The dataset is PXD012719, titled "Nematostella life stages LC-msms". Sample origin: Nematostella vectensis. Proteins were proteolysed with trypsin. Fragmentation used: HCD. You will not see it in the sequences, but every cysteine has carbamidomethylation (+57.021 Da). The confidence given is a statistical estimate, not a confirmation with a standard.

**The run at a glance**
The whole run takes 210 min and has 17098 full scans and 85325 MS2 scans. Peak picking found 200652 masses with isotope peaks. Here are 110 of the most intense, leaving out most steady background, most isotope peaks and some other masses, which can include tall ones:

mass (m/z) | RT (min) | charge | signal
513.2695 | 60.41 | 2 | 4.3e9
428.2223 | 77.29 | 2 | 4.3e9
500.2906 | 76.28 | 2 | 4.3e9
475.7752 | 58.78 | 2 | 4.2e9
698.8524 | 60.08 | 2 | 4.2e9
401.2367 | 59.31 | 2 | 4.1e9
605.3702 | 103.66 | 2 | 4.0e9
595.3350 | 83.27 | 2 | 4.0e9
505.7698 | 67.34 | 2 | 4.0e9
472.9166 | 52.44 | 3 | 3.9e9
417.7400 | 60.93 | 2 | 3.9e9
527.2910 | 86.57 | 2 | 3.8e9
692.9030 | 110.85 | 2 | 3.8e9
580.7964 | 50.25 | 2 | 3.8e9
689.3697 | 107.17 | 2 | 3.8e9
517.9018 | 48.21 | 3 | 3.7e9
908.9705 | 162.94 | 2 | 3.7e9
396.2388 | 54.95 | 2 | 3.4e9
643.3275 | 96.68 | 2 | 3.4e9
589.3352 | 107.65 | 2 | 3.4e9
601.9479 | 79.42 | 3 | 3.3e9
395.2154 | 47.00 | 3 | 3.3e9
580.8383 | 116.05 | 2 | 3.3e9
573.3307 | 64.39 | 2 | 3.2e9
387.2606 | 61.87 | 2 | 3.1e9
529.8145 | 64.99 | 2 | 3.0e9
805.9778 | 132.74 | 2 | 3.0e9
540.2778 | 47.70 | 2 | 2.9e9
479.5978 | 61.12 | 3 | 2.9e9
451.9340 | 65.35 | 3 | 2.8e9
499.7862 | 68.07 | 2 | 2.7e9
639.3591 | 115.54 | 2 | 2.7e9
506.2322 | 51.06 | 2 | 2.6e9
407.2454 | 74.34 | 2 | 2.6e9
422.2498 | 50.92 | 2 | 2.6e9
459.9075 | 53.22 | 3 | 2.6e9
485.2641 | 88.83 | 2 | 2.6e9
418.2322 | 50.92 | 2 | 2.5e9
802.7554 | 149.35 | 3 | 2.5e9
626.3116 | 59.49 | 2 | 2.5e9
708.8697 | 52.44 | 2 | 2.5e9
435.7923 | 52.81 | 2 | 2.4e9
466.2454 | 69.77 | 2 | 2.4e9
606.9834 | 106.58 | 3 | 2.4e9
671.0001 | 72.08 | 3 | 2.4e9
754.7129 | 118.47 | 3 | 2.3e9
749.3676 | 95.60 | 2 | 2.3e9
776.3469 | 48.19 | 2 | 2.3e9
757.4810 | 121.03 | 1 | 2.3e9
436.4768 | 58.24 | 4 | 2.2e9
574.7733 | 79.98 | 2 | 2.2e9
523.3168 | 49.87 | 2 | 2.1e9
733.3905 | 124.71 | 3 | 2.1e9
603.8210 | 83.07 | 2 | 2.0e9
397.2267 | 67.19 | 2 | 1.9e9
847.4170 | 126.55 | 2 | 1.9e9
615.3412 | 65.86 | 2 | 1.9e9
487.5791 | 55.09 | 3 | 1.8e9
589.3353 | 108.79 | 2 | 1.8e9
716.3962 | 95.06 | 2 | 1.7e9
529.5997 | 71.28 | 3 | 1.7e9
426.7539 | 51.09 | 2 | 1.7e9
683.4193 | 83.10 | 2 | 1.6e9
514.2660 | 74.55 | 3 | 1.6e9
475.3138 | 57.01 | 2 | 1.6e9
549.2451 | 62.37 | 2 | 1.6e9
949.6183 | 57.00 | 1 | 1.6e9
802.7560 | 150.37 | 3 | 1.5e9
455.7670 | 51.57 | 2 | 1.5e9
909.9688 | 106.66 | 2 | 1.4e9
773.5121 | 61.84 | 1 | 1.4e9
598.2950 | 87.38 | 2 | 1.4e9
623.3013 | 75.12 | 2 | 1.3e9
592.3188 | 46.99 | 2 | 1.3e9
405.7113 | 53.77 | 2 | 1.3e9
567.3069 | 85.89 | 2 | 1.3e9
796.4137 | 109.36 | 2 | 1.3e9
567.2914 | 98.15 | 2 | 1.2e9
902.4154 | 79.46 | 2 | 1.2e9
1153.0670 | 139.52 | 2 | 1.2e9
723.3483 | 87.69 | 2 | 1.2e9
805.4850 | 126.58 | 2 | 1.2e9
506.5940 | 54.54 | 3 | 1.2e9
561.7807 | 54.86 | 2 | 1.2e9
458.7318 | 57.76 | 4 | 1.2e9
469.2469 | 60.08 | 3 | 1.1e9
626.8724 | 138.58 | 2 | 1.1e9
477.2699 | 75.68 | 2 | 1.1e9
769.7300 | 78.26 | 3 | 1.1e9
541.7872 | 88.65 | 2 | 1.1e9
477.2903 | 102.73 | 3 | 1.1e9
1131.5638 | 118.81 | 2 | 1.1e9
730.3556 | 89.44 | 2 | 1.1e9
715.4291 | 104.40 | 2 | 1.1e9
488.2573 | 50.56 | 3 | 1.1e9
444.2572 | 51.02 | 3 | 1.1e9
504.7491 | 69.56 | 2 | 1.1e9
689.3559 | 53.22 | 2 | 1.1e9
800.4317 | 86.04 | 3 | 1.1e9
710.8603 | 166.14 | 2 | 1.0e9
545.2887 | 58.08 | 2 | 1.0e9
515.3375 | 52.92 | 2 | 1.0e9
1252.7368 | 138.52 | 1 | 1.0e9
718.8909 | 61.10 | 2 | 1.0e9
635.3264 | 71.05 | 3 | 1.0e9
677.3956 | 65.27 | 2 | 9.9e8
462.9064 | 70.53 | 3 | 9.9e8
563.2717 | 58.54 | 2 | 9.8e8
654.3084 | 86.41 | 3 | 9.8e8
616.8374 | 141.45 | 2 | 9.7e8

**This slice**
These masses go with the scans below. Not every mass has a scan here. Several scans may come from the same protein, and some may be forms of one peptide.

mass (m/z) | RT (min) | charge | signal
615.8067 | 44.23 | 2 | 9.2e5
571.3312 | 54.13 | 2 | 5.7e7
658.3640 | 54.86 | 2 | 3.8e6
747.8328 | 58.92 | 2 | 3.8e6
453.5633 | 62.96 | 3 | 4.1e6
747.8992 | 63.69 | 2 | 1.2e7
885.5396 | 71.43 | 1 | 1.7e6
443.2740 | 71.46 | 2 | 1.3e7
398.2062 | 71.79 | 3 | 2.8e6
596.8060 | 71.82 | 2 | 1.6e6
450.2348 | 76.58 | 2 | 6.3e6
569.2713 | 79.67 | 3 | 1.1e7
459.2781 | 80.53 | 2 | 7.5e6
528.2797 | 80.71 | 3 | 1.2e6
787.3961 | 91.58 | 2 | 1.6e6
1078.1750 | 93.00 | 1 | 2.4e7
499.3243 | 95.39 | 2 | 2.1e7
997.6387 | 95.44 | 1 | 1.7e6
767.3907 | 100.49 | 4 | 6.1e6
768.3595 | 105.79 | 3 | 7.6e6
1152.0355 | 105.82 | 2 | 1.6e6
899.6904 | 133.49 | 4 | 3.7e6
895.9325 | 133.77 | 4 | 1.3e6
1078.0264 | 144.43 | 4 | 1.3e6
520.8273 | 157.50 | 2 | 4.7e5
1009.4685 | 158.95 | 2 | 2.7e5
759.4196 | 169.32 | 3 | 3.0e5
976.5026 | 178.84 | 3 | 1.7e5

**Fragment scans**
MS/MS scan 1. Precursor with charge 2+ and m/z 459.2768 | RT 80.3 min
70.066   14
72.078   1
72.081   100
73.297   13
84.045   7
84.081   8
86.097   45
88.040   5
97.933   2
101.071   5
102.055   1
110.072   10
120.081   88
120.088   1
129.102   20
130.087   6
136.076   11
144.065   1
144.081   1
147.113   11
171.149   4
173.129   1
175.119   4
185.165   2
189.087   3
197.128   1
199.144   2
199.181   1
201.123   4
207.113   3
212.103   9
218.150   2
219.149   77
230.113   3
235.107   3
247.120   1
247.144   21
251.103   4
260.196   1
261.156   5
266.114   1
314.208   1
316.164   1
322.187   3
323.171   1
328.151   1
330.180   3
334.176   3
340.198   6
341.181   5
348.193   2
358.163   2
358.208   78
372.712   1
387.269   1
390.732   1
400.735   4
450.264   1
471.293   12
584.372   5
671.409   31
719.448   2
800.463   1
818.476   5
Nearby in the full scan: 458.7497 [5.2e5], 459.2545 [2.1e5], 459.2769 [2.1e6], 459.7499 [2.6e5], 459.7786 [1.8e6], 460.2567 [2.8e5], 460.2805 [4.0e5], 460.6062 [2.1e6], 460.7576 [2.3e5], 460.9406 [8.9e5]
Ranking:
1. VFSLLPNK - very high, 99%
From: Beta-hexosaminidase (NEMVEDRAFT_v1g237718, A7RET7)
Ion assignments:
m/z 70.07: imm(P)
m/z 72.08: imm(V)
m/z 84.08: imm(K-NH3)
m/z 86.10: imm(L/I)
m/z 120.08: imm(F)
m/z 129.10: y1-H2O
m/z 130.09: y1-NH3
m/z 147.11: y1
m/z 173.13: internal SL-CO
m/z 201.12: internal SL
m/z 207.11: internal FS-CO
m/z 212.10: internal PN
m/z 219.15: a2
m/z 235.11: internal FS
m/z 247.14: b2
m/z 261.16: y2
m/z 314.21: internal SLL
m/z 316.16: b3-H2O
m/z 330.18: internal FSL-H2O
m/z 334.18: b3
m/z 340.20: y3-H2O
m/z 341.18: y3-NH3
m/z 348.19: internal FSL
m/z 358.21: y3
m/z 400.74: y7-H2O(2+)
m/z 471.29: y4
m/z 584.37: y5
m/z 671.41: y6
m/z 800.46: y7-H2O
m/z 818.48: y7

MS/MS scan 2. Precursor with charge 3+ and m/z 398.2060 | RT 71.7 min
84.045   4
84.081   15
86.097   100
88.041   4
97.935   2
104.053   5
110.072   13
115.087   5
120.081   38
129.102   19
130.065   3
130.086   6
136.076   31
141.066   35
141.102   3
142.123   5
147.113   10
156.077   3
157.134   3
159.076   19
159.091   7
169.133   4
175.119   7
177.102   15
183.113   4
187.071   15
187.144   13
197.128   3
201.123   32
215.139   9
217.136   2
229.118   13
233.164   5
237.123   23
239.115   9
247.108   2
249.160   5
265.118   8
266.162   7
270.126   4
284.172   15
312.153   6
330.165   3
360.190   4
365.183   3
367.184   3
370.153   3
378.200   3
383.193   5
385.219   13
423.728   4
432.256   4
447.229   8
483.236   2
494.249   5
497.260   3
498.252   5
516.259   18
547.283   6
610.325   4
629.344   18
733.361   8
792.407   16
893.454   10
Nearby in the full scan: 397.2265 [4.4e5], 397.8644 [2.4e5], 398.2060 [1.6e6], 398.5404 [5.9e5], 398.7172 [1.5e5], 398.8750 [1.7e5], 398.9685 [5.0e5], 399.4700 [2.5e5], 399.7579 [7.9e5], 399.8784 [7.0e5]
Ranking:
1. ADLTYLMTHK - very high, 99%
From: mitogen-activated protein kinase kinase (NEMVEDRAFT_v1g91949, A7RSF4)
Ion assignments:
m/z 84.08: imm(K-NH3)
m/z 86.10: imm(L/I)
m/z 88.04: imm(D)
m/z 104.05: imm(M)
m/z 110.07: imm(H)
m/z 129.10: y1-H2O
m/z 130.09: y1-NH3
m/z 136.08: imm(Y)
m/z 147.11: y1
m/z 159.08: a2
m/z 187.07: b2
m/z 187.14: internal LT-CO
m/z 197.13: internal LT-H2O
m/z 201.12: internal DL-CO
m/z 215.14: internal LT
m/z 229.12: internal DL
m/z 237.12: internal TY-CO
m/z 239.12: internal TH
m/z 247.11: internal TY-H2O
m/z 265.12: internal TY
m/z 266.16: y2-H2O
m/z 284.17: y2
m/z 312.15: internal DLT-H2O
m/z 330.17: internal DLT
m/z 360.19: internal LTY-H2O
m/z 370.15: internal MTH
m/z 378.20: internal LTY
m/z 383.19: b4-H2O
m/z 385.22: y3
m/z 447.23: y7(2+)
m/z 483.24: internal LMTH
m/z 498.25: y4-H2O
m/z 516.26: y4
m/z 629.34: y5
m/z 792.41: y6
m/z 893.45: y7

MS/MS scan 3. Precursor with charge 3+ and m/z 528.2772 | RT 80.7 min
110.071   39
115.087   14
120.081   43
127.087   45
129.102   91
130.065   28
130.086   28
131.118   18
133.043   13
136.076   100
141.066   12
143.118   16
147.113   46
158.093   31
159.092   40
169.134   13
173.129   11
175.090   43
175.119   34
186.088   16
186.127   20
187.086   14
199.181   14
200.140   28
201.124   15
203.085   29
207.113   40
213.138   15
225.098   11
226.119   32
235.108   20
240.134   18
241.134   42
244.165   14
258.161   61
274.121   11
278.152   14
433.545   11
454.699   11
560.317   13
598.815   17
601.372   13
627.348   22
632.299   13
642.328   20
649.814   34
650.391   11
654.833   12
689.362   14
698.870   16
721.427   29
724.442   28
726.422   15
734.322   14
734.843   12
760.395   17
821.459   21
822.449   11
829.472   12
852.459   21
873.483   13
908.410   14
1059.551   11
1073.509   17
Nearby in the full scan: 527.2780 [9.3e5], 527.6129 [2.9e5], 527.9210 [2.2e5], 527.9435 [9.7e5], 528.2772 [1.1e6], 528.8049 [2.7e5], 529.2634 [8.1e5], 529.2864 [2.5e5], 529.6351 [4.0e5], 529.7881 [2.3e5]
Ranking:
1. NALSHWLAEAAKDR isolated at M+1 - very high, 99%
From: Nuclear pore complex protein Nup98-Nup96 (NEMVEDRAFT_v1g103213, A7S3D3)
Ion assignments:
m/z 110.07: imm(H)
m/z 158.09: a2
m/z 159.09: imm(W)
m/z 175.12: y1
m/z 186.09: b2
m/z 560.32: y5
m/z 598.82: y10(2+)
m/z 642.33: y11(2+)
m/z 689.36: y6
m/z 698.87: y12(2+)
m/z 760.40: y7
m/z 873.48: y8
m/z 1059.55: y9

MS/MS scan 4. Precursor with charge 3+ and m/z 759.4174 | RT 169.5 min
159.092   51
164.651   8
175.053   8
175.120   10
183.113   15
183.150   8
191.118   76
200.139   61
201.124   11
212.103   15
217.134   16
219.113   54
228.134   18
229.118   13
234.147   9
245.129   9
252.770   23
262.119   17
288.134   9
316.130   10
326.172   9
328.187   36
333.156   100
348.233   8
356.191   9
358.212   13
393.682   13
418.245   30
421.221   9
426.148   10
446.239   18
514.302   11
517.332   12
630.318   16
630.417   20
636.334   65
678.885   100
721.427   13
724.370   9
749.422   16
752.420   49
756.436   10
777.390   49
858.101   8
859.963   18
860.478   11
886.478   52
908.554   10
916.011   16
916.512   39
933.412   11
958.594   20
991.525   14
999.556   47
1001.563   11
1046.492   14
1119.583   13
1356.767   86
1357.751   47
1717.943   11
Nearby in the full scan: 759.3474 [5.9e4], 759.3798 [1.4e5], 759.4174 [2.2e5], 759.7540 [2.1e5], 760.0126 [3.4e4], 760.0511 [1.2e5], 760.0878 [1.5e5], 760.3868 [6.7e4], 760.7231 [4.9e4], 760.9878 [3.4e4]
Ranking:
1. AFNILDVFPFLIHLPFSASK - very high, 99%
From: Uncharacterized protein (NEMVEDRAFT_v1g231218, A7SZN0)
Ion assignments:
m/z 191.12: a2
m/z 200.14: internal NI-CO
m/z 201.12: internal LD-CO
m/z 217.13: internal FP-CO
m/z 219.11: b2
m/z 228.13: internal NI
m/z 229.12: internal LD
m/z 234.15: y2
m/z 245.13: internal FP
m/z 262.12: internal FN
m/z 316.13: b3-NH3
m/z 328.19: internal LDV
m/z 333.16: b3
m/z 358.21: internal PFL
m/z 418.25: a4
m/z 446.24: b4
m/z 636.33: y6
m/z 678.89: y12(2+)
m/z 749.42: y7
m/z 752.42: y13(2+)
m/z 860.48: b15-H2O(2+)
m/z 886.48: y8
m/z 916.01: y16(2+)
m/z 999.56: y9
m/z 1356.77: y12
m/z 1717.94: y15

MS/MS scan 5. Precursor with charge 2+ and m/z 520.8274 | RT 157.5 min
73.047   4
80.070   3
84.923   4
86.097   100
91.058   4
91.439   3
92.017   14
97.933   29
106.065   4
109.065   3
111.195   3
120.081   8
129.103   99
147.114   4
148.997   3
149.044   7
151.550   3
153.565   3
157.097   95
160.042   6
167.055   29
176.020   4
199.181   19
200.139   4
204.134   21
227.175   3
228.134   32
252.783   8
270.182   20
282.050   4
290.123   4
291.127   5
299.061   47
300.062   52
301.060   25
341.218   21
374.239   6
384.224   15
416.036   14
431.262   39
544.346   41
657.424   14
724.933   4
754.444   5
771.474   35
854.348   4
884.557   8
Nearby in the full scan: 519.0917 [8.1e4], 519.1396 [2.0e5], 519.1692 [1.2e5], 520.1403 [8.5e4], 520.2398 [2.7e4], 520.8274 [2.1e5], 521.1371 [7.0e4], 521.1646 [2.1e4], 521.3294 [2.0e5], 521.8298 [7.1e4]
Ranking:
1. [Carbamyl]-LLNIIGGLGK - high, 85%
From: Beta-hexosaminidase (NEMVEDRAFT_v1g237718, A7RET7)
Ion assignments:
m/z 86.10: imm(L/I)
m/z 129.10: a1
m/z 147.11: y1
m/z 157.10: b1
m/z 199.18: internal II-CO
m/z 200.14: internal LN-CO
m/z 204.13: y2
m/z 227.18: internal II
m/z 228.13: internal LN
m/z 270.18: b2
m/z 341.22: internal LNI
m/z 374.24: y4
m/z 384.22: b3
m/z 431.26: y5
m/z 544.35: y6
m/z 657.42: y7
m/z 754.44: y8-NH3
m/z 771.47: y8
m/z 884.56: y9

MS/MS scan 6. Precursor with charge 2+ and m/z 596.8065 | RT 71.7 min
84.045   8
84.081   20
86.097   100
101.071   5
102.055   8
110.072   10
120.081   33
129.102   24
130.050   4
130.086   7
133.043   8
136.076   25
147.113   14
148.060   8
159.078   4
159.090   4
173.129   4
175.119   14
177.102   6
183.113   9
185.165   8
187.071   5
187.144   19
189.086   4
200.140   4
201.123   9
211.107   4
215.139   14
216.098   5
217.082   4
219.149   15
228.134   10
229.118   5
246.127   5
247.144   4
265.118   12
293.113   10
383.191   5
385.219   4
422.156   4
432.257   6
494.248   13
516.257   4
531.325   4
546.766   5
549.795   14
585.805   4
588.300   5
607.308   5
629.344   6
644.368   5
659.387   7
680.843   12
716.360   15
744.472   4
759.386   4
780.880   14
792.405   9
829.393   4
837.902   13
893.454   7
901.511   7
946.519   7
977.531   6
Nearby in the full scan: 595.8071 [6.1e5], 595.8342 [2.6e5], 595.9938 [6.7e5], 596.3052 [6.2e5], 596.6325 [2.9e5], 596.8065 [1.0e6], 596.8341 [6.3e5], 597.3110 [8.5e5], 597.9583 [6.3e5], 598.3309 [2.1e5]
Same neutral mass as scan 2, in a different charge state and at about the same time. Shared peaks include that scan's b2, y1, y3, y4, y5, y6 and y7.
Ranking:
1. ADLTYLMTHK - very high, 99%
From: mitogen-activated protein kinase kinase (NEMVEDRAFT_v1g91949, A7RSF4)
Ion assignments:
m/z 84.08: imm(K-NH3)
m/z 86.10: imm(L/I)
m/z 110.07: imm(H)
m/z 129.10: y1-H2O
m/z 130.09: y1-NH3
m/z 136.08: imm(Y)
m/z 147.11: y1
m/z 159.08: a2
m/z 187.07: b2
m/z 383.19: b4-H2O
m/z 385.22: y3
m/z 516.26: y4
m/z 629.34: y5
m/z 792.41: y6
m/z 893.45: y7

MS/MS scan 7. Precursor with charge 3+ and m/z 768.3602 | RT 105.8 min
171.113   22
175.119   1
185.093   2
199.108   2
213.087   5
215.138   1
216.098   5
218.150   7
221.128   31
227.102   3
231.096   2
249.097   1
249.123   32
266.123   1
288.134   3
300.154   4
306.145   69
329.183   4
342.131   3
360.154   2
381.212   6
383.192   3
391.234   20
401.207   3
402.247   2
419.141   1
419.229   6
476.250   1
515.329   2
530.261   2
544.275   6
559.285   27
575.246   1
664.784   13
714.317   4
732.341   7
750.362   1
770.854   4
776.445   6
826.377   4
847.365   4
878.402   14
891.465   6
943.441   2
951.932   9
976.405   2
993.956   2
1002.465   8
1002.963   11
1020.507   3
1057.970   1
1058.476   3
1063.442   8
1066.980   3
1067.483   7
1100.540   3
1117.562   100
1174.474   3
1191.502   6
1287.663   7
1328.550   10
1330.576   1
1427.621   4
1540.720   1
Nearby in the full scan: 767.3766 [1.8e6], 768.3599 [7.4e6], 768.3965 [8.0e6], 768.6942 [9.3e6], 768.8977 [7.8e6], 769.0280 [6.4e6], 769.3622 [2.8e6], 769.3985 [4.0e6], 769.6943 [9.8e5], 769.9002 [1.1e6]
Ranking:
1. GLETFSQIVHQSEDGMYYAK - very high, 99%
From: Beta-hexosaminidase (NEMVEDRAFT_v1g237718, A7RET7)
Ion assignments:
m/z 171.11: b2
m/z 218.15: y2
m/z 300.15: b3
m/z 329.18: internal SQI
m/z 381.21: y3
m/z 383.19: b4-H2O
m/z 401.21: b4
m/z 476.25: internal FSQI
m/z 530.26: b5-H2O
m/z 544.28: y4
m/z 664.78: y11(2+)
m/z 714.32: y12(2+)
m/z 732.34: y6
m/z 770.85: y13(2+)
m/z 826.38: y14-NH3(2+)
m/z 847.37: y7
m/z 878.40: y15(2+)
m/z 943.44: y16-NH3(2+)
m/z 951.93: y16(2+)
m/z 976.41: y8
m/z 993.96: y17-NH3(2+)
m/z 1002.47: y17(2+)
m/z 1002.96: y17(2+) isotope
m/z 1057.97: y18-H2O(2+)
m/z 1058.48: y18-NH3(2+)
m/z 1063.44: y9
m/z 1066.98: y18(2+)
m/z 1067.48: y18(2+) isotope
m/z 1174.47: y10-NH3
m/z 1191.50: y10
m/z 1328.55: y11
m/z 1427.62: y12
m/z 1540.72: y13

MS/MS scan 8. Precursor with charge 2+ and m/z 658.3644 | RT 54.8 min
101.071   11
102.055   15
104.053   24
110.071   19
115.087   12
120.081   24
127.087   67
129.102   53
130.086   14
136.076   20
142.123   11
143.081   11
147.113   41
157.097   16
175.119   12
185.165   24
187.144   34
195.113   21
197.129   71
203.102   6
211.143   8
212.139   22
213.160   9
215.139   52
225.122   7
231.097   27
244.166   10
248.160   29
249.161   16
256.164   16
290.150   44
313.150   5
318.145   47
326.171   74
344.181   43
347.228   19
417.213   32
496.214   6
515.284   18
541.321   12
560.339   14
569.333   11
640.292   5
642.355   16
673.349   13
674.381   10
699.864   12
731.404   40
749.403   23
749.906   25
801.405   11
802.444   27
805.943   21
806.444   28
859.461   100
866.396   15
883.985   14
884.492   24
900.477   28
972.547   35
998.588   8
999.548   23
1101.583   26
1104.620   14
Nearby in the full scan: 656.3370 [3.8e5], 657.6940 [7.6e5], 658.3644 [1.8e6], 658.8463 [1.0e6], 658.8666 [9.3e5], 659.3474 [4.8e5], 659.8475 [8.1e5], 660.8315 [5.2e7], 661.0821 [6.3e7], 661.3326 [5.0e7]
Ranking:
1. ITELGAGNGGVVTK - very high, 99%
From: mitogen-activated protein kinase kinase (NEMVEDRAFT_v1g91949, A7RSF4)
Ion assignments:
m/z 102.06: imm(E)
m/z 129.10: y1-H2O
m/z 130.09: y1-NH3
m/z 147.11: y1
m/z 157.10: internal GV
m/z 187.14: a2
m/z 197.13: b2-H2O
m/z 203.10: internal TE-CO
m/z 215.14: b2
m/z 231.10: internal TE
m/z 248.16: y2
m/z 256.16: internal GVV
m/z 326.17: b3-H2O
m/z 344.18: b3
m/z 347.23: y3
m/z 560.34: y6
m/z 674.38: y7
m/z 731.40: y8
m/z 802.44: y9
m/z 859.46: y10
m/z 972.55: y11
m/z 1101.58: y12

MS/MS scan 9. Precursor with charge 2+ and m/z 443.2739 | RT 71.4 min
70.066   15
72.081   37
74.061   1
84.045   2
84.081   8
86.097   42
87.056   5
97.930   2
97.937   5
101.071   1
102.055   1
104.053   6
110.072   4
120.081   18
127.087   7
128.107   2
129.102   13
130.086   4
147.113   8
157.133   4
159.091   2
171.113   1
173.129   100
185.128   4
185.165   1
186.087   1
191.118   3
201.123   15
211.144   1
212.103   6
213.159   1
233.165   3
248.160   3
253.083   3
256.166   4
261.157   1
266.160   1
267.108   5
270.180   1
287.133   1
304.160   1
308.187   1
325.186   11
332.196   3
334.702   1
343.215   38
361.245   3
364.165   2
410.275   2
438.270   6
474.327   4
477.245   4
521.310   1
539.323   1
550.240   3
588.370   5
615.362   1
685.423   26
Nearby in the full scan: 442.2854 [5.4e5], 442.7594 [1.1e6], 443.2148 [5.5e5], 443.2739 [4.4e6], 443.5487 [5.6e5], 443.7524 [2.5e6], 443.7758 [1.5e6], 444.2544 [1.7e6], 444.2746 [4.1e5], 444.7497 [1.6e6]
Ranking:
1. SIPNLLTK - very high, 99%
From: Beta-hexosaminidase (NEMVEDRAFT_v1g237718, A7RET7)
Ion assignments:
m/z 70.07: imm(P)
m/z 74.06: imm(T)
m/z 84.08: imm(K-NH3)
m/z 86.10: imm(L/I)
m/z 87.06: imm(N)
m/z 129.10: y1-H2O
m/z 130.09: y1-NH3
m/z 147.11: y1
m/z 173.13: a2
m/z 201.12: b2
m/z 211.14: internal IP
m/z 212.10: internal PN
m/z 248.16: y2
m/z 270.18: a3
m/z 325.19: internal IPN
m/z 334.70: y6-NH3(2+)
m/z 343.22: y6(2+)
m/z 361.25: y3
m/z 438.27: internal IPNL
m/z 474.33: y4
m/z 539.32: internal PNLLT
m/z 588.37: y5
m/z 685.42: y6

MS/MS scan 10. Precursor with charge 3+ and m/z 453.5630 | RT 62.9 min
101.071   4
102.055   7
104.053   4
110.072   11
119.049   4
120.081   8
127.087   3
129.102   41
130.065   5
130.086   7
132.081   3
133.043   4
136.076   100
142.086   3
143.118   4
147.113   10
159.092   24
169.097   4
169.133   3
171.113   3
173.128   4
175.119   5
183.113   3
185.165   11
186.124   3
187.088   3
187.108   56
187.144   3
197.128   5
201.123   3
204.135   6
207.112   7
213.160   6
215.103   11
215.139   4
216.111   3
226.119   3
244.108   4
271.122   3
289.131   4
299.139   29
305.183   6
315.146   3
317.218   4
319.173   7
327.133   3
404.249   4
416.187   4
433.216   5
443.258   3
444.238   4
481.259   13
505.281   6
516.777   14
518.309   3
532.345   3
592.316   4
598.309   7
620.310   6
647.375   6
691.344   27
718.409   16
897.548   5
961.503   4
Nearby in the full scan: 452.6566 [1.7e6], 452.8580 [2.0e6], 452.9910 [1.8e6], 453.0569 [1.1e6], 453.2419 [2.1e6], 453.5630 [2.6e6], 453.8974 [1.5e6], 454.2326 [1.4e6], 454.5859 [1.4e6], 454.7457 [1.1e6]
Ranking:
1. YYAGWADKVTGK - very high, 99%
From: Aldehyde dehydrogenase domain-containing protein (NEMVEDRAFT_v1g181421, A7RSB4)
Ion assignments:
m/z 129.10: y1-H2O
m/z 130.09: y1-NH3
m/z 136.08: imm(Y)
m/z 147.11: y1
m/z 159.09: imm(W)
m/z 173.13: internal VT-CO
m/z 183.11: internal VT-H2O
m/z 186.12: y2-H2O
m/z 187.11: y2-NH3
m/z 201.12: internal VT
m/z 204.14: y2
m/z 216.11: internal GW-CO
m/z 244.11: internal GW
m/z 299.14: a2
m/z 305.18: y3
m/z 315.15: internal AGW
m/z 327.13: b2
m/z 404.25: y4
m/z 444.24: y8-NH3(2+)
m/z 481.26: y9(2+)
m/z 516.78: y10(2+)
m/z 532.35: y5
m/z 598.31: y11(2+)
m/z 647.38: y6
m/z 718.41: y7
m/z 961.50: y9

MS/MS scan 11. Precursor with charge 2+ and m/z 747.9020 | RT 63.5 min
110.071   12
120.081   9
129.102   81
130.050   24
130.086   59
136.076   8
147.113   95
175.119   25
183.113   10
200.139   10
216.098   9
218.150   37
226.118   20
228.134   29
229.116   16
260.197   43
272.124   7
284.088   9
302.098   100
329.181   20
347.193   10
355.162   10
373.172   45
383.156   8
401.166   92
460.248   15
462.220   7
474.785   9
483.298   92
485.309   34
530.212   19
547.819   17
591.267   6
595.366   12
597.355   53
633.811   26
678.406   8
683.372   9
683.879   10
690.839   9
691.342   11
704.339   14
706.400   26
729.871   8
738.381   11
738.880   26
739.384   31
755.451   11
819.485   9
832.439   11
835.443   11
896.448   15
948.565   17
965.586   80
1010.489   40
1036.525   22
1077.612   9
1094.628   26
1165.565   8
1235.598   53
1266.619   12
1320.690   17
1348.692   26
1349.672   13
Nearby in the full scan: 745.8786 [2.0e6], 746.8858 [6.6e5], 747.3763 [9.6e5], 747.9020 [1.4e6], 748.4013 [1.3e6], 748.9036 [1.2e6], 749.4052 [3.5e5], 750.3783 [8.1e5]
Ranking:
1. [Acetyl]-SGDVEPIRNPQIK - very high, 99%
From: Aldehyde dehydrogenase domain-containing protein (NEMVEDRAFT_v1g181421, A7RSB4)
Ion assignments:
m/z 129.10: y1-H2O
m/z 130.05: b1
m/z 130.09: y1-NH3
m/z 147.11: y1
m/z 226.12: internal PQ
m/z 229.12: internal VE
m/z 260.20: y2
m/z 272.12: internal GDV
m/z 284.09: b3-H2O
m/z 302.10: b3
m/z 373.17: a4
m/z 383.16: b4-H2O
m/z 401.17: b4
m/z 474.79: y8-NH3(2+)
m/z 483.30: y8(2+)
m/z 485.31: y4
m/z 530.21: b5
m/z 547.82: y9(2+)
m/z 597.36: y10(2+)
m/z 683.37: y12(2+)
m/z 683.88: y12(2+) isotope
m/z 706.40: internal PIRNPQ
m/z 739.38: parent-NH3(2+)
m/z 755.45: y6
m/z 896.45: b8
m/z 948.57: y8-NH3
m/z 965.59: y8
m/z 1010.49: b9
m/z 1077.61: y9-NH3
m/z 1094.63: y9
m/z 1235.60: b11
m/z 1320.69: a12
m/z 1348.69: b12

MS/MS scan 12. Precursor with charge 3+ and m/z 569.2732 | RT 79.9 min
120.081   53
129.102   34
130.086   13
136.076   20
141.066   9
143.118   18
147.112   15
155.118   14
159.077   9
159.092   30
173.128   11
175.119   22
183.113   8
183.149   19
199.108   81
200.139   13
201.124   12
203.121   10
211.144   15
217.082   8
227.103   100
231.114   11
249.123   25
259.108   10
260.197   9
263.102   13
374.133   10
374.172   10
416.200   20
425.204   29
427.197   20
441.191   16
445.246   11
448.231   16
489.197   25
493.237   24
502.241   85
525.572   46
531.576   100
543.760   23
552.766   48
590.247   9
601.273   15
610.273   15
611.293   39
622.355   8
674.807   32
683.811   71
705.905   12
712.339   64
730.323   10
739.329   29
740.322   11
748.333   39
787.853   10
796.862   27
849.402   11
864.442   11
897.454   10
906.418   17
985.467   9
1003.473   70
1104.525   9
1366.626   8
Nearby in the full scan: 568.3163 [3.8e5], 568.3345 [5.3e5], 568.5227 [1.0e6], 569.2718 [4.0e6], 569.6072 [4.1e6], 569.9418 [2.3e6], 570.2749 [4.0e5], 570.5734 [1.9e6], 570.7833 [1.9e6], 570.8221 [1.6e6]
Ranking:
1. IPEFDTPGHTYSWR - very high, 99%
From: Beta-hexosaminidase (NEMVEDRAFT_v1g237718, A7RET7)
Ion assignments:
m/z 120.08: imm(F)
m/z 136.08: imm(Y)
m/z 159.09: imm(W)
m/z 175.12: y1
m/z 183.15: a2
m/z 199.11: internal TP
m/z 211.14: b2
m/z 217.08: internal DT
m/z 227.10: internal PE
m/z 263.10: internal FD
m/z 374.17: internal PEF
m/z 416.20: y6-H2O(2+)
m/z 425.20: y6(2+)
m/z 448.23: y3
m/z 489.20: internal PEFD
m/z 493.24: y8-H2O(2+)
m/z 502.24: y8(2+)
m/z 531.58: y13(3+)
m/z 543.76: y9-H2O(2+)
m/z 552.77: y9(2+)
m/z 590.25: internal PEFDT
m/z 601.27: y10-H2O(2+)
m/z 610.27: y10(2+)
m/z 611.29: y4
m/z 674.81: y11-H2O(2+)
m/z 683.81: y11(2+)
m/z 712.34: y5
m/z 739.33: y12-H2O(2+)
m/z 748.33: y12(2+)
m/z 787.85: y13-H2O(2+)
m/z 796.86: y13(2+)
m/z 849.40: y6
m/z 906.42: y7
m/z 985.47: y8-H2O
m/z 1003.47: y8
m/z 1104.53: y9
m/z 1366.63: y11

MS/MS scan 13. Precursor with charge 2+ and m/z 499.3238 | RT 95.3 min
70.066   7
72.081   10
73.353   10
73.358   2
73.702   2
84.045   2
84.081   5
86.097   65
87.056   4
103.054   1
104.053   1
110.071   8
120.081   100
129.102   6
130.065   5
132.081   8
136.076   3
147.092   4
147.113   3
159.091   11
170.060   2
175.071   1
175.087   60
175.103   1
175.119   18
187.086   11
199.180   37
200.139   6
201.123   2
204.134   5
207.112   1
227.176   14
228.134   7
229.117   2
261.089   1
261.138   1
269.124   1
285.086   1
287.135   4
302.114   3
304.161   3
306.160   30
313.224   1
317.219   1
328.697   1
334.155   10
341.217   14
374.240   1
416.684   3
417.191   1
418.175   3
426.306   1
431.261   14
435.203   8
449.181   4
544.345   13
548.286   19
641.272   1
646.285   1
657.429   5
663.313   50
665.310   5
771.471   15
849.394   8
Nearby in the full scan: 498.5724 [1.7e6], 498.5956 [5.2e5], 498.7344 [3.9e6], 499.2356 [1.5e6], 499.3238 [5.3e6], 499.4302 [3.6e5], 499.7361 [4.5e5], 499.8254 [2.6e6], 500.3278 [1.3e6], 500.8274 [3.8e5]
Relative to scan 5, this peptide measures about 43.01 Da lighter. The peaks in common include that scan's y1, y2, y4, y5, y6, y7 and y8. Shifted by that mass: scan 5's b2 to 227.18, b3 to 341.22.
Ranking:
1. LLNIIGGLGK - very high, 99%
From: Beta-hexosaminidase (NEMVEDRAFT_v1g237718, A7RET7)
Ion assignments:
m/z 84.08: imm(K-NH3)
m/z 86.10: imm(L/I)
m/z 87.06: imm(N)
m/z 129.10: y1-H2O
m/z 147.11: y1
m/z 199.18: a2
m/z 204.13: y2
m/z 227.18: b2
m/z 228.13: internal IGG
m/z 313.22: a3
m/z 317.22: y3
m/z 341.22: b3
m/z 374.24: y4
m/z 431.26: y5
m/z 544.35: y6
m/z 657.43: y7
m/z 771.47: y8

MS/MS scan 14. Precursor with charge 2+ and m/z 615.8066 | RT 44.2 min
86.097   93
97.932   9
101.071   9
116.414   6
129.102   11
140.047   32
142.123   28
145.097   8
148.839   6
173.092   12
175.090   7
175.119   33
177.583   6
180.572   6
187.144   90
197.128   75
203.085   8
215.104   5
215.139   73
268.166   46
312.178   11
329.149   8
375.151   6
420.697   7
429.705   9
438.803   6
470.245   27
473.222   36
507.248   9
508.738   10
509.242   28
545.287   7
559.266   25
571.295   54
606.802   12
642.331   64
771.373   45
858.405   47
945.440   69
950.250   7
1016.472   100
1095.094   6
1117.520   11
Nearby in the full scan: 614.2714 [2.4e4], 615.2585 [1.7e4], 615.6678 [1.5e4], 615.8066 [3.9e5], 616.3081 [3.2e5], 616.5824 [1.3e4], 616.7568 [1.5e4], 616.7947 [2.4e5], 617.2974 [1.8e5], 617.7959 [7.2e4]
Ranking:
1. ITASSEATSAHR - moderate, 75%
Ion assignments:
m/z 86.10: imm(L/I)
m/z 145.10: internal TA-CO
m/z 173.09: internal TA
m/z 175.12: y1
m/z 187.14: a2
m/z 197.13: b2-H2O
m/z 215.14: b2
m/z 268.17: b3-H2O
m/z 312.18: y2
m/z 375.15: internal ASSE
m/z 420.70: y8-H2O(2+)
m/z 429.71: y8(2+)
m/z 470.25: y4
m/z 473.22: y9(2+)
m/z 508.74: y10(2+)
m/z 559.27: y11(2+)
m/z 571.30: y5
m/z 606.80: parent-H2O(2+)
m/z 642.33: y6
m/z 771.37: y7
m/z 858.41: y8
m/z 945.44: y9
m/z 1016.47: y10
m/z 1117.52: y11

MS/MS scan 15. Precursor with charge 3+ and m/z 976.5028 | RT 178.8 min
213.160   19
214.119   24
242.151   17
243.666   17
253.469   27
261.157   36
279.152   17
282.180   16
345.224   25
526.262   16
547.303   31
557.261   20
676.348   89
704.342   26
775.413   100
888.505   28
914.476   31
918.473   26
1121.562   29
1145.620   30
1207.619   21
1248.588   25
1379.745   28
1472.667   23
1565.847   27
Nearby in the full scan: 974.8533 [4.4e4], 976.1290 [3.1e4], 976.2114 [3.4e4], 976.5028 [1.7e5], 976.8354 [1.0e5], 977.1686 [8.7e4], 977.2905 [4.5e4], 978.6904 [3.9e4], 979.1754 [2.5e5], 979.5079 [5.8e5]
Ranking:
1. LQGNQYTIQSDIWSFGLSLVEMAIGR isolated at M+1 - high, 90%
From: mitogen-activated protein kinase kinase (NEMVEDRAFT_v1g91949, A7RSF4)
Ion assignments:
m/z 213.16: internal LV
m/z 242.15: b2
m/z 345.22: y3
m/z 547.30: y5
m/z 676.35: y6
m/z 704.34: b6
m/z 775.41: y7
m/z 888.51: y8
m/z 918.47: b8
m/z 1145.62: y11
m/z 1248.59: b11
m/z 1379.75: y13

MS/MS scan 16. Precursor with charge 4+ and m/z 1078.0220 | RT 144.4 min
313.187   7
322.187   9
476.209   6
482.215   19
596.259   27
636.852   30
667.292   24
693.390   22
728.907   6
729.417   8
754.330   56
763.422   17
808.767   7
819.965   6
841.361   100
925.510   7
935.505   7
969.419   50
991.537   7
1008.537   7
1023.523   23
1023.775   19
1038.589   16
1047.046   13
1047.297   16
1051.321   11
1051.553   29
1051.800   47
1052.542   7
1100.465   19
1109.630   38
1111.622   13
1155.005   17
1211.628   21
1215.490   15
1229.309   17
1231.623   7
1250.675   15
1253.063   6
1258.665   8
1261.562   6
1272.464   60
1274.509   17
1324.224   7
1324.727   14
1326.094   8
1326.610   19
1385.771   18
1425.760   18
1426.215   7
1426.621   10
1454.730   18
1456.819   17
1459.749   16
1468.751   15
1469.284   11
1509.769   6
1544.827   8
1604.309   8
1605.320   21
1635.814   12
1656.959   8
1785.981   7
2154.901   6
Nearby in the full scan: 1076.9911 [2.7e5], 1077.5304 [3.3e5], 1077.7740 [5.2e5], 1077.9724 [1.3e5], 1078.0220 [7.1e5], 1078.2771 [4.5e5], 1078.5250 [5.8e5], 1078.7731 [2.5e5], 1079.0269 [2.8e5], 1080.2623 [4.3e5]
Ranking:
1. LAQLIDRDIAYLASLETIDSGKLFSDSVGDMQSSANCFR isolated at M+2 - high, 90%
From: Aldehyde dehydrogenase domain-containing protein (NEMVEDRAFT_v1g181421, A7RSB4)
Ion assignments:
m/z 313.19: b3
m/z 322.19: y2
m/z 476.21: y8-H2O(2+)
m/z 482.22: y3
m/z 596.26: y4
m/z 636.85: b11(2+)
m/z 667.29: y5
m/z 693.39: b12(2+)
m/z 728.91: b13(2+)
m/z 754.33: y6
m/z 763.42: b14-H2O(2+)
m/z 819.97: b15-H2O(2+)
m/z 841.36: y7
m/z 925.51: b8
m/z 935.51: b17-NH3(2+)
m/z 969.42: y8
m/z 991.54: b18-H2O(2+)
m/z 1038.59: b9
m/z 1100.47: y9
m/z 1109.63: b10
m/z 1215.49: y10
m/z 1250.68: b23(2+)
m/z 1253.06: y23-NH3(2+)
m/z 1261.56: y23(2+)
m/z 1324.22: b24(2+)
m/z 1324.73: b24(2+) isotope
m/z 1326.09: y24(2+)
m/z 1385.77: b12
m/z 1456.82: b13
m/z 1459.75: b27-H2O(2+)
m/z 1468.75: b27(2+)
m/z 1509.77: b28-NH3(2+)
m/z 1604.31: b30(2+)
m/z 1656.96: b15
m/z 1785.98: b16

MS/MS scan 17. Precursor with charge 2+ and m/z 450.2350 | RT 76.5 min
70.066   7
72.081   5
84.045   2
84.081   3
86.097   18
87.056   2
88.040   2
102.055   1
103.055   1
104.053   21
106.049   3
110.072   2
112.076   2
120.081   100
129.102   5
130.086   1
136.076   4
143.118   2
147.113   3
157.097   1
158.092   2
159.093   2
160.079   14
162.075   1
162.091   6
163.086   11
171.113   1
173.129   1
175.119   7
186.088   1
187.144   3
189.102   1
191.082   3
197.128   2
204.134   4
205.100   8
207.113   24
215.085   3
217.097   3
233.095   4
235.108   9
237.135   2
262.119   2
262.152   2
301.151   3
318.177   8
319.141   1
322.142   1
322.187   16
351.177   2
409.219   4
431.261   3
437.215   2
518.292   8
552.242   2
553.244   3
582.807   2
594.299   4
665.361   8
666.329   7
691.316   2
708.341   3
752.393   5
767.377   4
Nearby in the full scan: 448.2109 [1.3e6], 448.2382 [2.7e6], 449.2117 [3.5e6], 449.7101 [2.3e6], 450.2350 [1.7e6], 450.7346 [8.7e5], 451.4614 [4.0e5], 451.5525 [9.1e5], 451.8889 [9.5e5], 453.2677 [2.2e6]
Ranking:
1. FSFSINGK - very high, 99%
From: Beta-hexosaminidase (NEMVEDRAFT_v1g237718, A7RET7)
Ion assignments:
m/z 84.08: imm(K-NH3)
m/z 86.10: imm(L/I)
m/z 87.06: imm(N)
m/z 120.08: imm(F)
m/z 129.10: y1-H2O
m/z 130.09: y1-NH3
m/z 147.11: y1
m/z 204.13: y2
m/z 207.11: a2
m/z 217.10: b2-H2O
m/z 235.11: b2
m/z 301.15: y3-NH3
m/z 318.18: y3
m/z 322.14: internal SFS
m/z 431.26: y4
m/z 518.29: y5
m/z 665.36: y6
m/z 752.39: y7

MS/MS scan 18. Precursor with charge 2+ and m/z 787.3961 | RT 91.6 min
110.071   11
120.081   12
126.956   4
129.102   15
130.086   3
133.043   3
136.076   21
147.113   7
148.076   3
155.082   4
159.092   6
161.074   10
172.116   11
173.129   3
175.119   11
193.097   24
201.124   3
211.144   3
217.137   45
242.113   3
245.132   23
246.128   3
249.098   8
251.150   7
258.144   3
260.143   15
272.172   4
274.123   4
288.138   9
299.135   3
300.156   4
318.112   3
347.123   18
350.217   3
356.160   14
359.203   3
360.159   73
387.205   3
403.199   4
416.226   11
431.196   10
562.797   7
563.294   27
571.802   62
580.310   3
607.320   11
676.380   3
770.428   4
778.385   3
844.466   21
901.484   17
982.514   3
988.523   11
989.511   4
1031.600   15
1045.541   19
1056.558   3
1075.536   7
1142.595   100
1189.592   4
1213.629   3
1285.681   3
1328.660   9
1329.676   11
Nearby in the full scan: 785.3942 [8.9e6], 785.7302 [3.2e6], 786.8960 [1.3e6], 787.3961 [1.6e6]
Ranking:
1. MLDAPGSGPALFGSPR isolated at M+1 - very high, 99%
From: Nuclear pore complex protein Nup98-Nup96 (NEMVEDRAFT_v1g103213, A7S3D3)
Ion assignments:
m/z 120.08: imm(F)
m/z 155.08: internal PG
m/z 175.12: y1
m/z 217.14: a2
m/z 242.11: internal PGS
m/z 245.13: b2
m/z 272.17: y2
m/z 299.14: internal PGSG
m/z 300.16: internal LDA
m/z 359.20: y3
m/z 360.16: b3
m/z 403.20: a4
m/z 416.23: y4
m/z 431.20: b4
m/z 562.80: y12-H2O(2+)
m/z 563.29: y5
m/z 571.80: y12(2+)
m/z 607.32: y13(2+)
m/z 676.38: y6
m/z 778.39: parent-NH3(2+)
m/z 844.47: y8
m/z 901.48: y9
m/z 988.52: y10
m/z 1045.54: y11
m/z 1142.60: y12
m/z 1213.63: y13
m/z 1328.66: y14

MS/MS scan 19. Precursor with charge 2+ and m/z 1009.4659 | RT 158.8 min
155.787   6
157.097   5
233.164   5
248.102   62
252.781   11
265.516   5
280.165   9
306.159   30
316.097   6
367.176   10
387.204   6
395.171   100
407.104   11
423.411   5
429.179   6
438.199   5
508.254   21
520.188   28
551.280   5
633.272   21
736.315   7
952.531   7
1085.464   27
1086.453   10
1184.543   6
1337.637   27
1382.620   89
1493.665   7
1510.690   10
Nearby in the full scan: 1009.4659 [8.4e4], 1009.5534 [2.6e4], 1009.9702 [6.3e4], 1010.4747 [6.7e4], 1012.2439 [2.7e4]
Ranking:
1. [Carbamyl]-GFFIQPTVFSDVTDDMR - high, 90%
From: Aldehyde dehydrogenase domain-containing protein (NEMVEDRAFT_v1g181421, A7RSB4)
Ion assignments:
m/z 248.10: b2
m/z 306.16: y2
m/z 367.18: a3
m/z 395.17: b3
m/z 508.25: b4
m/z 736.32: y6
m/z 1085.46: y9
m/z 1184.54: y10
m/z 1382.62: y12
m/z 1493.67: y13-NH3
m/z 1510.69: y13

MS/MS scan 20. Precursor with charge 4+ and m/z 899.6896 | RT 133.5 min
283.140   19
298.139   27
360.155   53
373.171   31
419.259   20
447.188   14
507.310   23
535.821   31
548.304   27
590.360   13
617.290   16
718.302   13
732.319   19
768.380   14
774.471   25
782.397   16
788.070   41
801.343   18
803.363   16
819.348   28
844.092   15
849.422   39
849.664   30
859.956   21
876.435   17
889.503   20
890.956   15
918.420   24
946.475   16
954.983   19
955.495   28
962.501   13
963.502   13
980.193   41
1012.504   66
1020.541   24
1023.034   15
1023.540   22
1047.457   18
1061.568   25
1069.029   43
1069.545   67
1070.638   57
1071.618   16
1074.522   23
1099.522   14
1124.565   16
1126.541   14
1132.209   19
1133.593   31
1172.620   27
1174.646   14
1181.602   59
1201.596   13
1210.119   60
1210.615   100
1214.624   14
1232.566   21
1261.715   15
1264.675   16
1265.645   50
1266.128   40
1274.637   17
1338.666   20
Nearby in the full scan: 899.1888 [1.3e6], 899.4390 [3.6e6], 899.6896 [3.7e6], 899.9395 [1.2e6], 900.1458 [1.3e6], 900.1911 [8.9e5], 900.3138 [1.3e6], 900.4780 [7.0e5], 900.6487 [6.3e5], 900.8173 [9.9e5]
Ranking:
1. TVGDPFDSVEQGPQIDQEQFDKIMDLIESGKK isolated at M+2 - very high, 98%
From: Aldehyde dehydrogenase domain-containing protein (NEMVEDRAFT_v1g181421, A7RSB4)
Ion assignments:
m/z 283.14: internal QGP
m/z 360.16: internal DPF
m/z 373.17: b4
m/z 419.26: y4
m/z 447.19: internal PFDS
m/z 548.30: y5
m/z 617.29: b6
m/z 732.32: b7
m/z 774.47: y7
m/z 788.07: y20(3+)
m/z 801.34: b8-H2O
m/z 819.35: b8
m/z 889.50: y8
m/z 890.96: y15(2+)
m/z 918.42: b9
m/z 946.48: y16-NH3(2+)
m/z 954.98: y16(2+)
m/z 1012.50: y17(2+)
m/z 1020.54: y9
m/z 1047.46: b10
m/z 1069.03: y18(2+)
m/z 1074.52: y28(3+)
m/z 1124.57: y19-NH3(2+)
m/z 1172.62: y20-H2O(2+)
m/z 1181.60: y20(2+)
m/z 1201.60: y21-NH3(2+)
m/z 1210.12: y21(2+)
m/z 1210.62: y21(2+) isotope
m/z 1232.57: b12
m/z 1261.72: y11
m/z 1265.65: y22-NH3(2+)
m/z 1338.67: y23(2+)

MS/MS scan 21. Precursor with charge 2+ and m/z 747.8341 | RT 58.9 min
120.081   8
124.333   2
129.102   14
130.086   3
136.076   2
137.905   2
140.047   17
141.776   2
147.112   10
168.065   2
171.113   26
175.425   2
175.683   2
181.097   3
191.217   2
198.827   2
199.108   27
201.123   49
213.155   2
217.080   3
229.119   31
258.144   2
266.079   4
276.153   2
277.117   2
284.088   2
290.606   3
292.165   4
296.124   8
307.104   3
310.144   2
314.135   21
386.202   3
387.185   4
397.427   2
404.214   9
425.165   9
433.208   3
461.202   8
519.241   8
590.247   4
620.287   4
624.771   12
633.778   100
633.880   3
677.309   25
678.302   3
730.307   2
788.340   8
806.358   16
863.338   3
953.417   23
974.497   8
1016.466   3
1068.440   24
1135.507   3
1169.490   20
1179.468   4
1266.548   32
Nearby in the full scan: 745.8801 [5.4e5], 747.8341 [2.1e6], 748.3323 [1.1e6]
Ranking:
1. VEPTDFEGTDQEK - very high, 99%
From: Beta-hexosaminidase (NEMVEDRAFT_v1g237718, A7RET7)
Ion assignments:
m/z 120.08: imm(F)
m/z 129.10: y1-H2O
m/z 130.09: y1-NH3
m/z 147.11: y1
m/z 171.11: internal PT-CO
m/z 181.10: internal PT-H2O
m/z 199.11: internal PT
m/z 201.12: a2
m/z 217.08: internal TD
m/z 229.12: b2
m/z 258.14: y2-H2O
m/z 276.15: y2
m/z 277.12: internal FE
m/z 296.12: internal PTD-H2O
m/z 314.14: internal PTD
m/z 386.20: y3-H2O
m/z 387.19: y3-NH3
m/z 404.21: y3
m/z 461.20: internal PTDF
m/z 519.24: y4
m/z 590.25: internal PTDFE
m/z 620.29: y5
m/z 624.77: y11-H2O(2+)
m/z 633.78: y11(2+)
m/z 677.31: y6
m/z 788.34: y7-H2O
m/z 806.36: y7
m/z 953.42: y8
m/z 1068.44: y9
m/z 1169.49: y10
m/z 1266.55: y11

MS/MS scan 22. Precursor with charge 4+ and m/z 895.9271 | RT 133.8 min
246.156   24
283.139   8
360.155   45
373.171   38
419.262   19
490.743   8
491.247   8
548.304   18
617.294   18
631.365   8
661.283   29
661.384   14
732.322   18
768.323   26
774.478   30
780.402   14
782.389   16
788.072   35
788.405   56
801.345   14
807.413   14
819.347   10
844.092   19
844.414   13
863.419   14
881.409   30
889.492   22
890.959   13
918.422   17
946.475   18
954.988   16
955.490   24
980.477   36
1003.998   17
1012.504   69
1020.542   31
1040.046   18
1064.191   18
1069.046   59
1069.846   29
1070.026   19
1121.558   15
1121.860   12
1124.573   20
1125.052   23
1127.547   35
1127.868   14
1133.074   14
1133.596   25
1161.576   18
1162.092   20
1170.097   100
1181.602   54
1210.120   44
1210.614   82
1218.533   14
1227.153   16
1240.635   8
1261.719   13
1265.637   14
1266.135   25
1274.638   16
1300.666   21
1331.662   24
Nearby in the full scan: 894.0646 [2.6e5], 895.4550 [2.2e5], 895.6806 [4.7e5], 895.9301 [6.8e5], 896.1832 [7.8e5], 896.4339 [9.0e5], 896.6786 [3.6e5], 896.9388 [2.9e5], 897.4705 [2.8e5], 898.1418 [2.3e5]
Ranking:
1. TVGDPFDSVDQGPQIDQEQFDKIMDLIESGKK isolated at M+1 - moderate, 75%
2. TVGDPFDSVDQ[Deamidated]GPQIDQEQFDKIMDLIESGKK - very low, 15%
From: a variant or close relative of Aldehyde dehydrogenase domain-containing protein (NEMVEDRAFT_v1g181421, A7RSB4)
Ion assignments (top candidate):
m/z 283.14: internal QGP
m/z 360.16: internal DPF
m/z 373.17: b4
m/z 419.26: y4
m/z 548.30: y5
m/z 617.29: b6
m/z 631.37: y11(2+)
m/z 661.28: internal PFDSVD
m/z 661.38: y6
m/z 732.32: b7
m/z 774.48: y7
m/z 788.07: y20(3+)
m/z 788.41: y20(3+) isotope
m/z 801.35: b8-H2O
m/z 819.35: b8
m/z 889.49: y8
m/z 890.96: y15(2+)
m/z 918.42: b9
m/z 946.48: y16-NH3(2+)
m/z 954.99: y16(2+)
m/z 955.49: y16(2+) isotope
m/z 1004.00: y17-NH3(2+)
m/z 1012.50: y17(2+)
m/z 1020.54: y9
m/z 1069.05: y18(2+)
m/z 1069.85: y28(3+)
m/z 1124.57: y19-NH3(2+)
m/z 1133.07: y19(2+)
m/z 1181.60: y20(2+)
m/z 1210.12: y21(2+)
m/z 1210.61: y21(2+) isotope
m/z 1218.53: b12
m/z 1261.72: y11
m/z 1265.64: y22-NH3(2+)
m/z 1266.14: y22-NH3(2+) isotope
m/z 1331.66: y23(2+)

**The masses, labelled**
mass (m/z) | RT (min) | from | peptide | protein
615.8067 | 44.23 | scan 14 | ITASSEATSAHR (uncertain) | -
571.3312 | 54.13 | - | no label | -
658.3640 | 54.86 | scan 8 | ITELGAGNGGVVTK | mitogen-activated protein kinase kinase (A7RSF4)
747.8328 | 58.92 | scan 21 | VEPTDFEGTDQEK | Beta-hexosaminidase (A7RET7)
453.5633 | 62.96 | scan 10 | YYAGWADKVTGK | Aldehyde dehydrogenase domain-containing protein (A7RSB4)
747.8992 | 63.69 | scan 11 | [Acetyl]-SGDVEPIRNPQIK | Aldehyde dehydrogenase domain-containing protein (A7RSB4)
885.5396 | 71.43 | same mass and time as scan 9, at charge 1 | SIPNLLTK | Beta-hexosaminidase (A7RET7)
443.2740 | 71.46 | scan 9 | SIPNLLTK | Beta-hexosaminidase (A7RET7)
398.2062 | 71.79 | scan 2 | ADLTYLMTHK | mitogen-activated protein kinase kinase (A7RSF4)
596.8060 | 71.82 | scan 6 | ADLTYLMTHK | mitogen-activated protein kinase kinase (A7RSF4)
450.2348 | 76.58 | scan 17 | FSFSINGK | Beta-hexosaminidase (A7RET7)
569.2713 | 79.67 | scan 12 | IPEFDTPGHTYSWR | Beta-hexosaminidase (A7RET7)
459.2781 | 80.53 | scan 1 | VFSLLPNK | Beta-hexosaminidase (A7RET7)
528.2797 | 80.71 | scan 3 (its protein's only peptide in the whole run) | NALSHWLAEAAKDR isolated at M+1 | Nuclear pore complex protein Nup98-Nup96 (A7S3D3) (rests on one peptide)
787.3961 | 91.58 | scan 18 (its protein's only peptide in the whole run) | MLDAPGSGPALFGSPR isolated at M+1 | Nuclear pore complex protein Nup98-Nup96 (A7S3D3) (rests on one peptide)
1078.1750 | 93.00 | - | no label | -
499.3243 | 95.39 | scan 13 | LLNIIGGLGK | Beta-hexosaminidase (A7RET7)
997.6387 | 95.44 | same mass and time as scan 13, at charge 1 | LLNIIGGLGK | Beta-hexosaminidase (A7RET7)
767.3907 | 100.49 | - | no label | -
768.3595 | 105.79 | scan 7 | GLETFSQIVHQSEDGMYYAK | Beta-hexosaminidase (A7RET7)
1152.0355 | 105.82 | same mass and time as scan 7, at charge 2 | GLETFSQIVHQSEDGMYYAK | Beta-hexosaminidase (A7RET7)
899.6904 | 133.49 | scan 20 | TVGDPFDSVEQGPQIDQEQFDKIMDLIESGKK isolated at M+2 | Aldehyde dehydrogenase domain-containing protein (A7RSB4)
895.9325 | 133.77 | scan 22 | TVGDPFDSVDQGPQIDQEQFDKIMDLIESGKK isolated at M+1 (uncertain) | a variant or close relative of Aldehyde dehydrogenase domain-containing protein (A7RSB4)
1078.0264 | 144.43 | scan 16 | LAQLIDRDIAYLASLETIDSGKLFSDSVGDMQSSANCFR isolated at M+2 | Aldehyde dehydrogenase domain-containing protein (A7RSB4)
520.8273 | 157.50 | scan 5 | [Carbamyl]-LLNIIGGLGK | Beta-hexosaminidase (A7RET7)
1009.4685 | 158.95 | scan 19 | [Carbamyl]-GFFIQPTVFSDVTDDMR | Aldehyde dehydrogenase domain-containing protein (A7RSB4)
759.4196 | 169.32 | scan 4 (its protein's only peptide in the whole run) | AFNILDVFPFLIHLPFSASK | Uncharacterized protein (A7SZN0) (rests on one peptide)
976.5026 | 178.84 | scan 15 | LQGNQYTIQSDIWSFGLSLVEMAIGR isolated at M+1 | mitogen-activated protein kinase kinase (A7RSF4)

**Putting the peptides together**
- Scans 1, 5, 7, 9, 12, 13, 17 and 21: 7 peptides of Beta-hexosaminidase (NEMVEDRAFT_v1g237718, A7RET7). These scans cover residues 63-78, 154-173, 270-291, 375-384 and 450-462 of its 544 residues.
- Scans 2, 6, 8 and 15: 3 peptides of mitogen-activated protein kinase kinase (NEMVEDRAFT_v1g91949, A7RSF4). These scans cover residues 42-55, 206-231 and 321-330 of its 357 residues.
- Scans 3 and 18: 2 peptides of Nuclear pore complex protein Nup98-Nup96 (NEMVEDRAFT_v1g103213, A7S3D3). These scans cover residues 315-330 and 569-582 of its 1097 residues.
- Scans 10, 11, 16, 19, 20 and 22: 6 peptides of Aldehyde dehydrogenase domain-containing protein (NEMVEDRAFT_v1g181421, A7RSB4) or of its close relatives.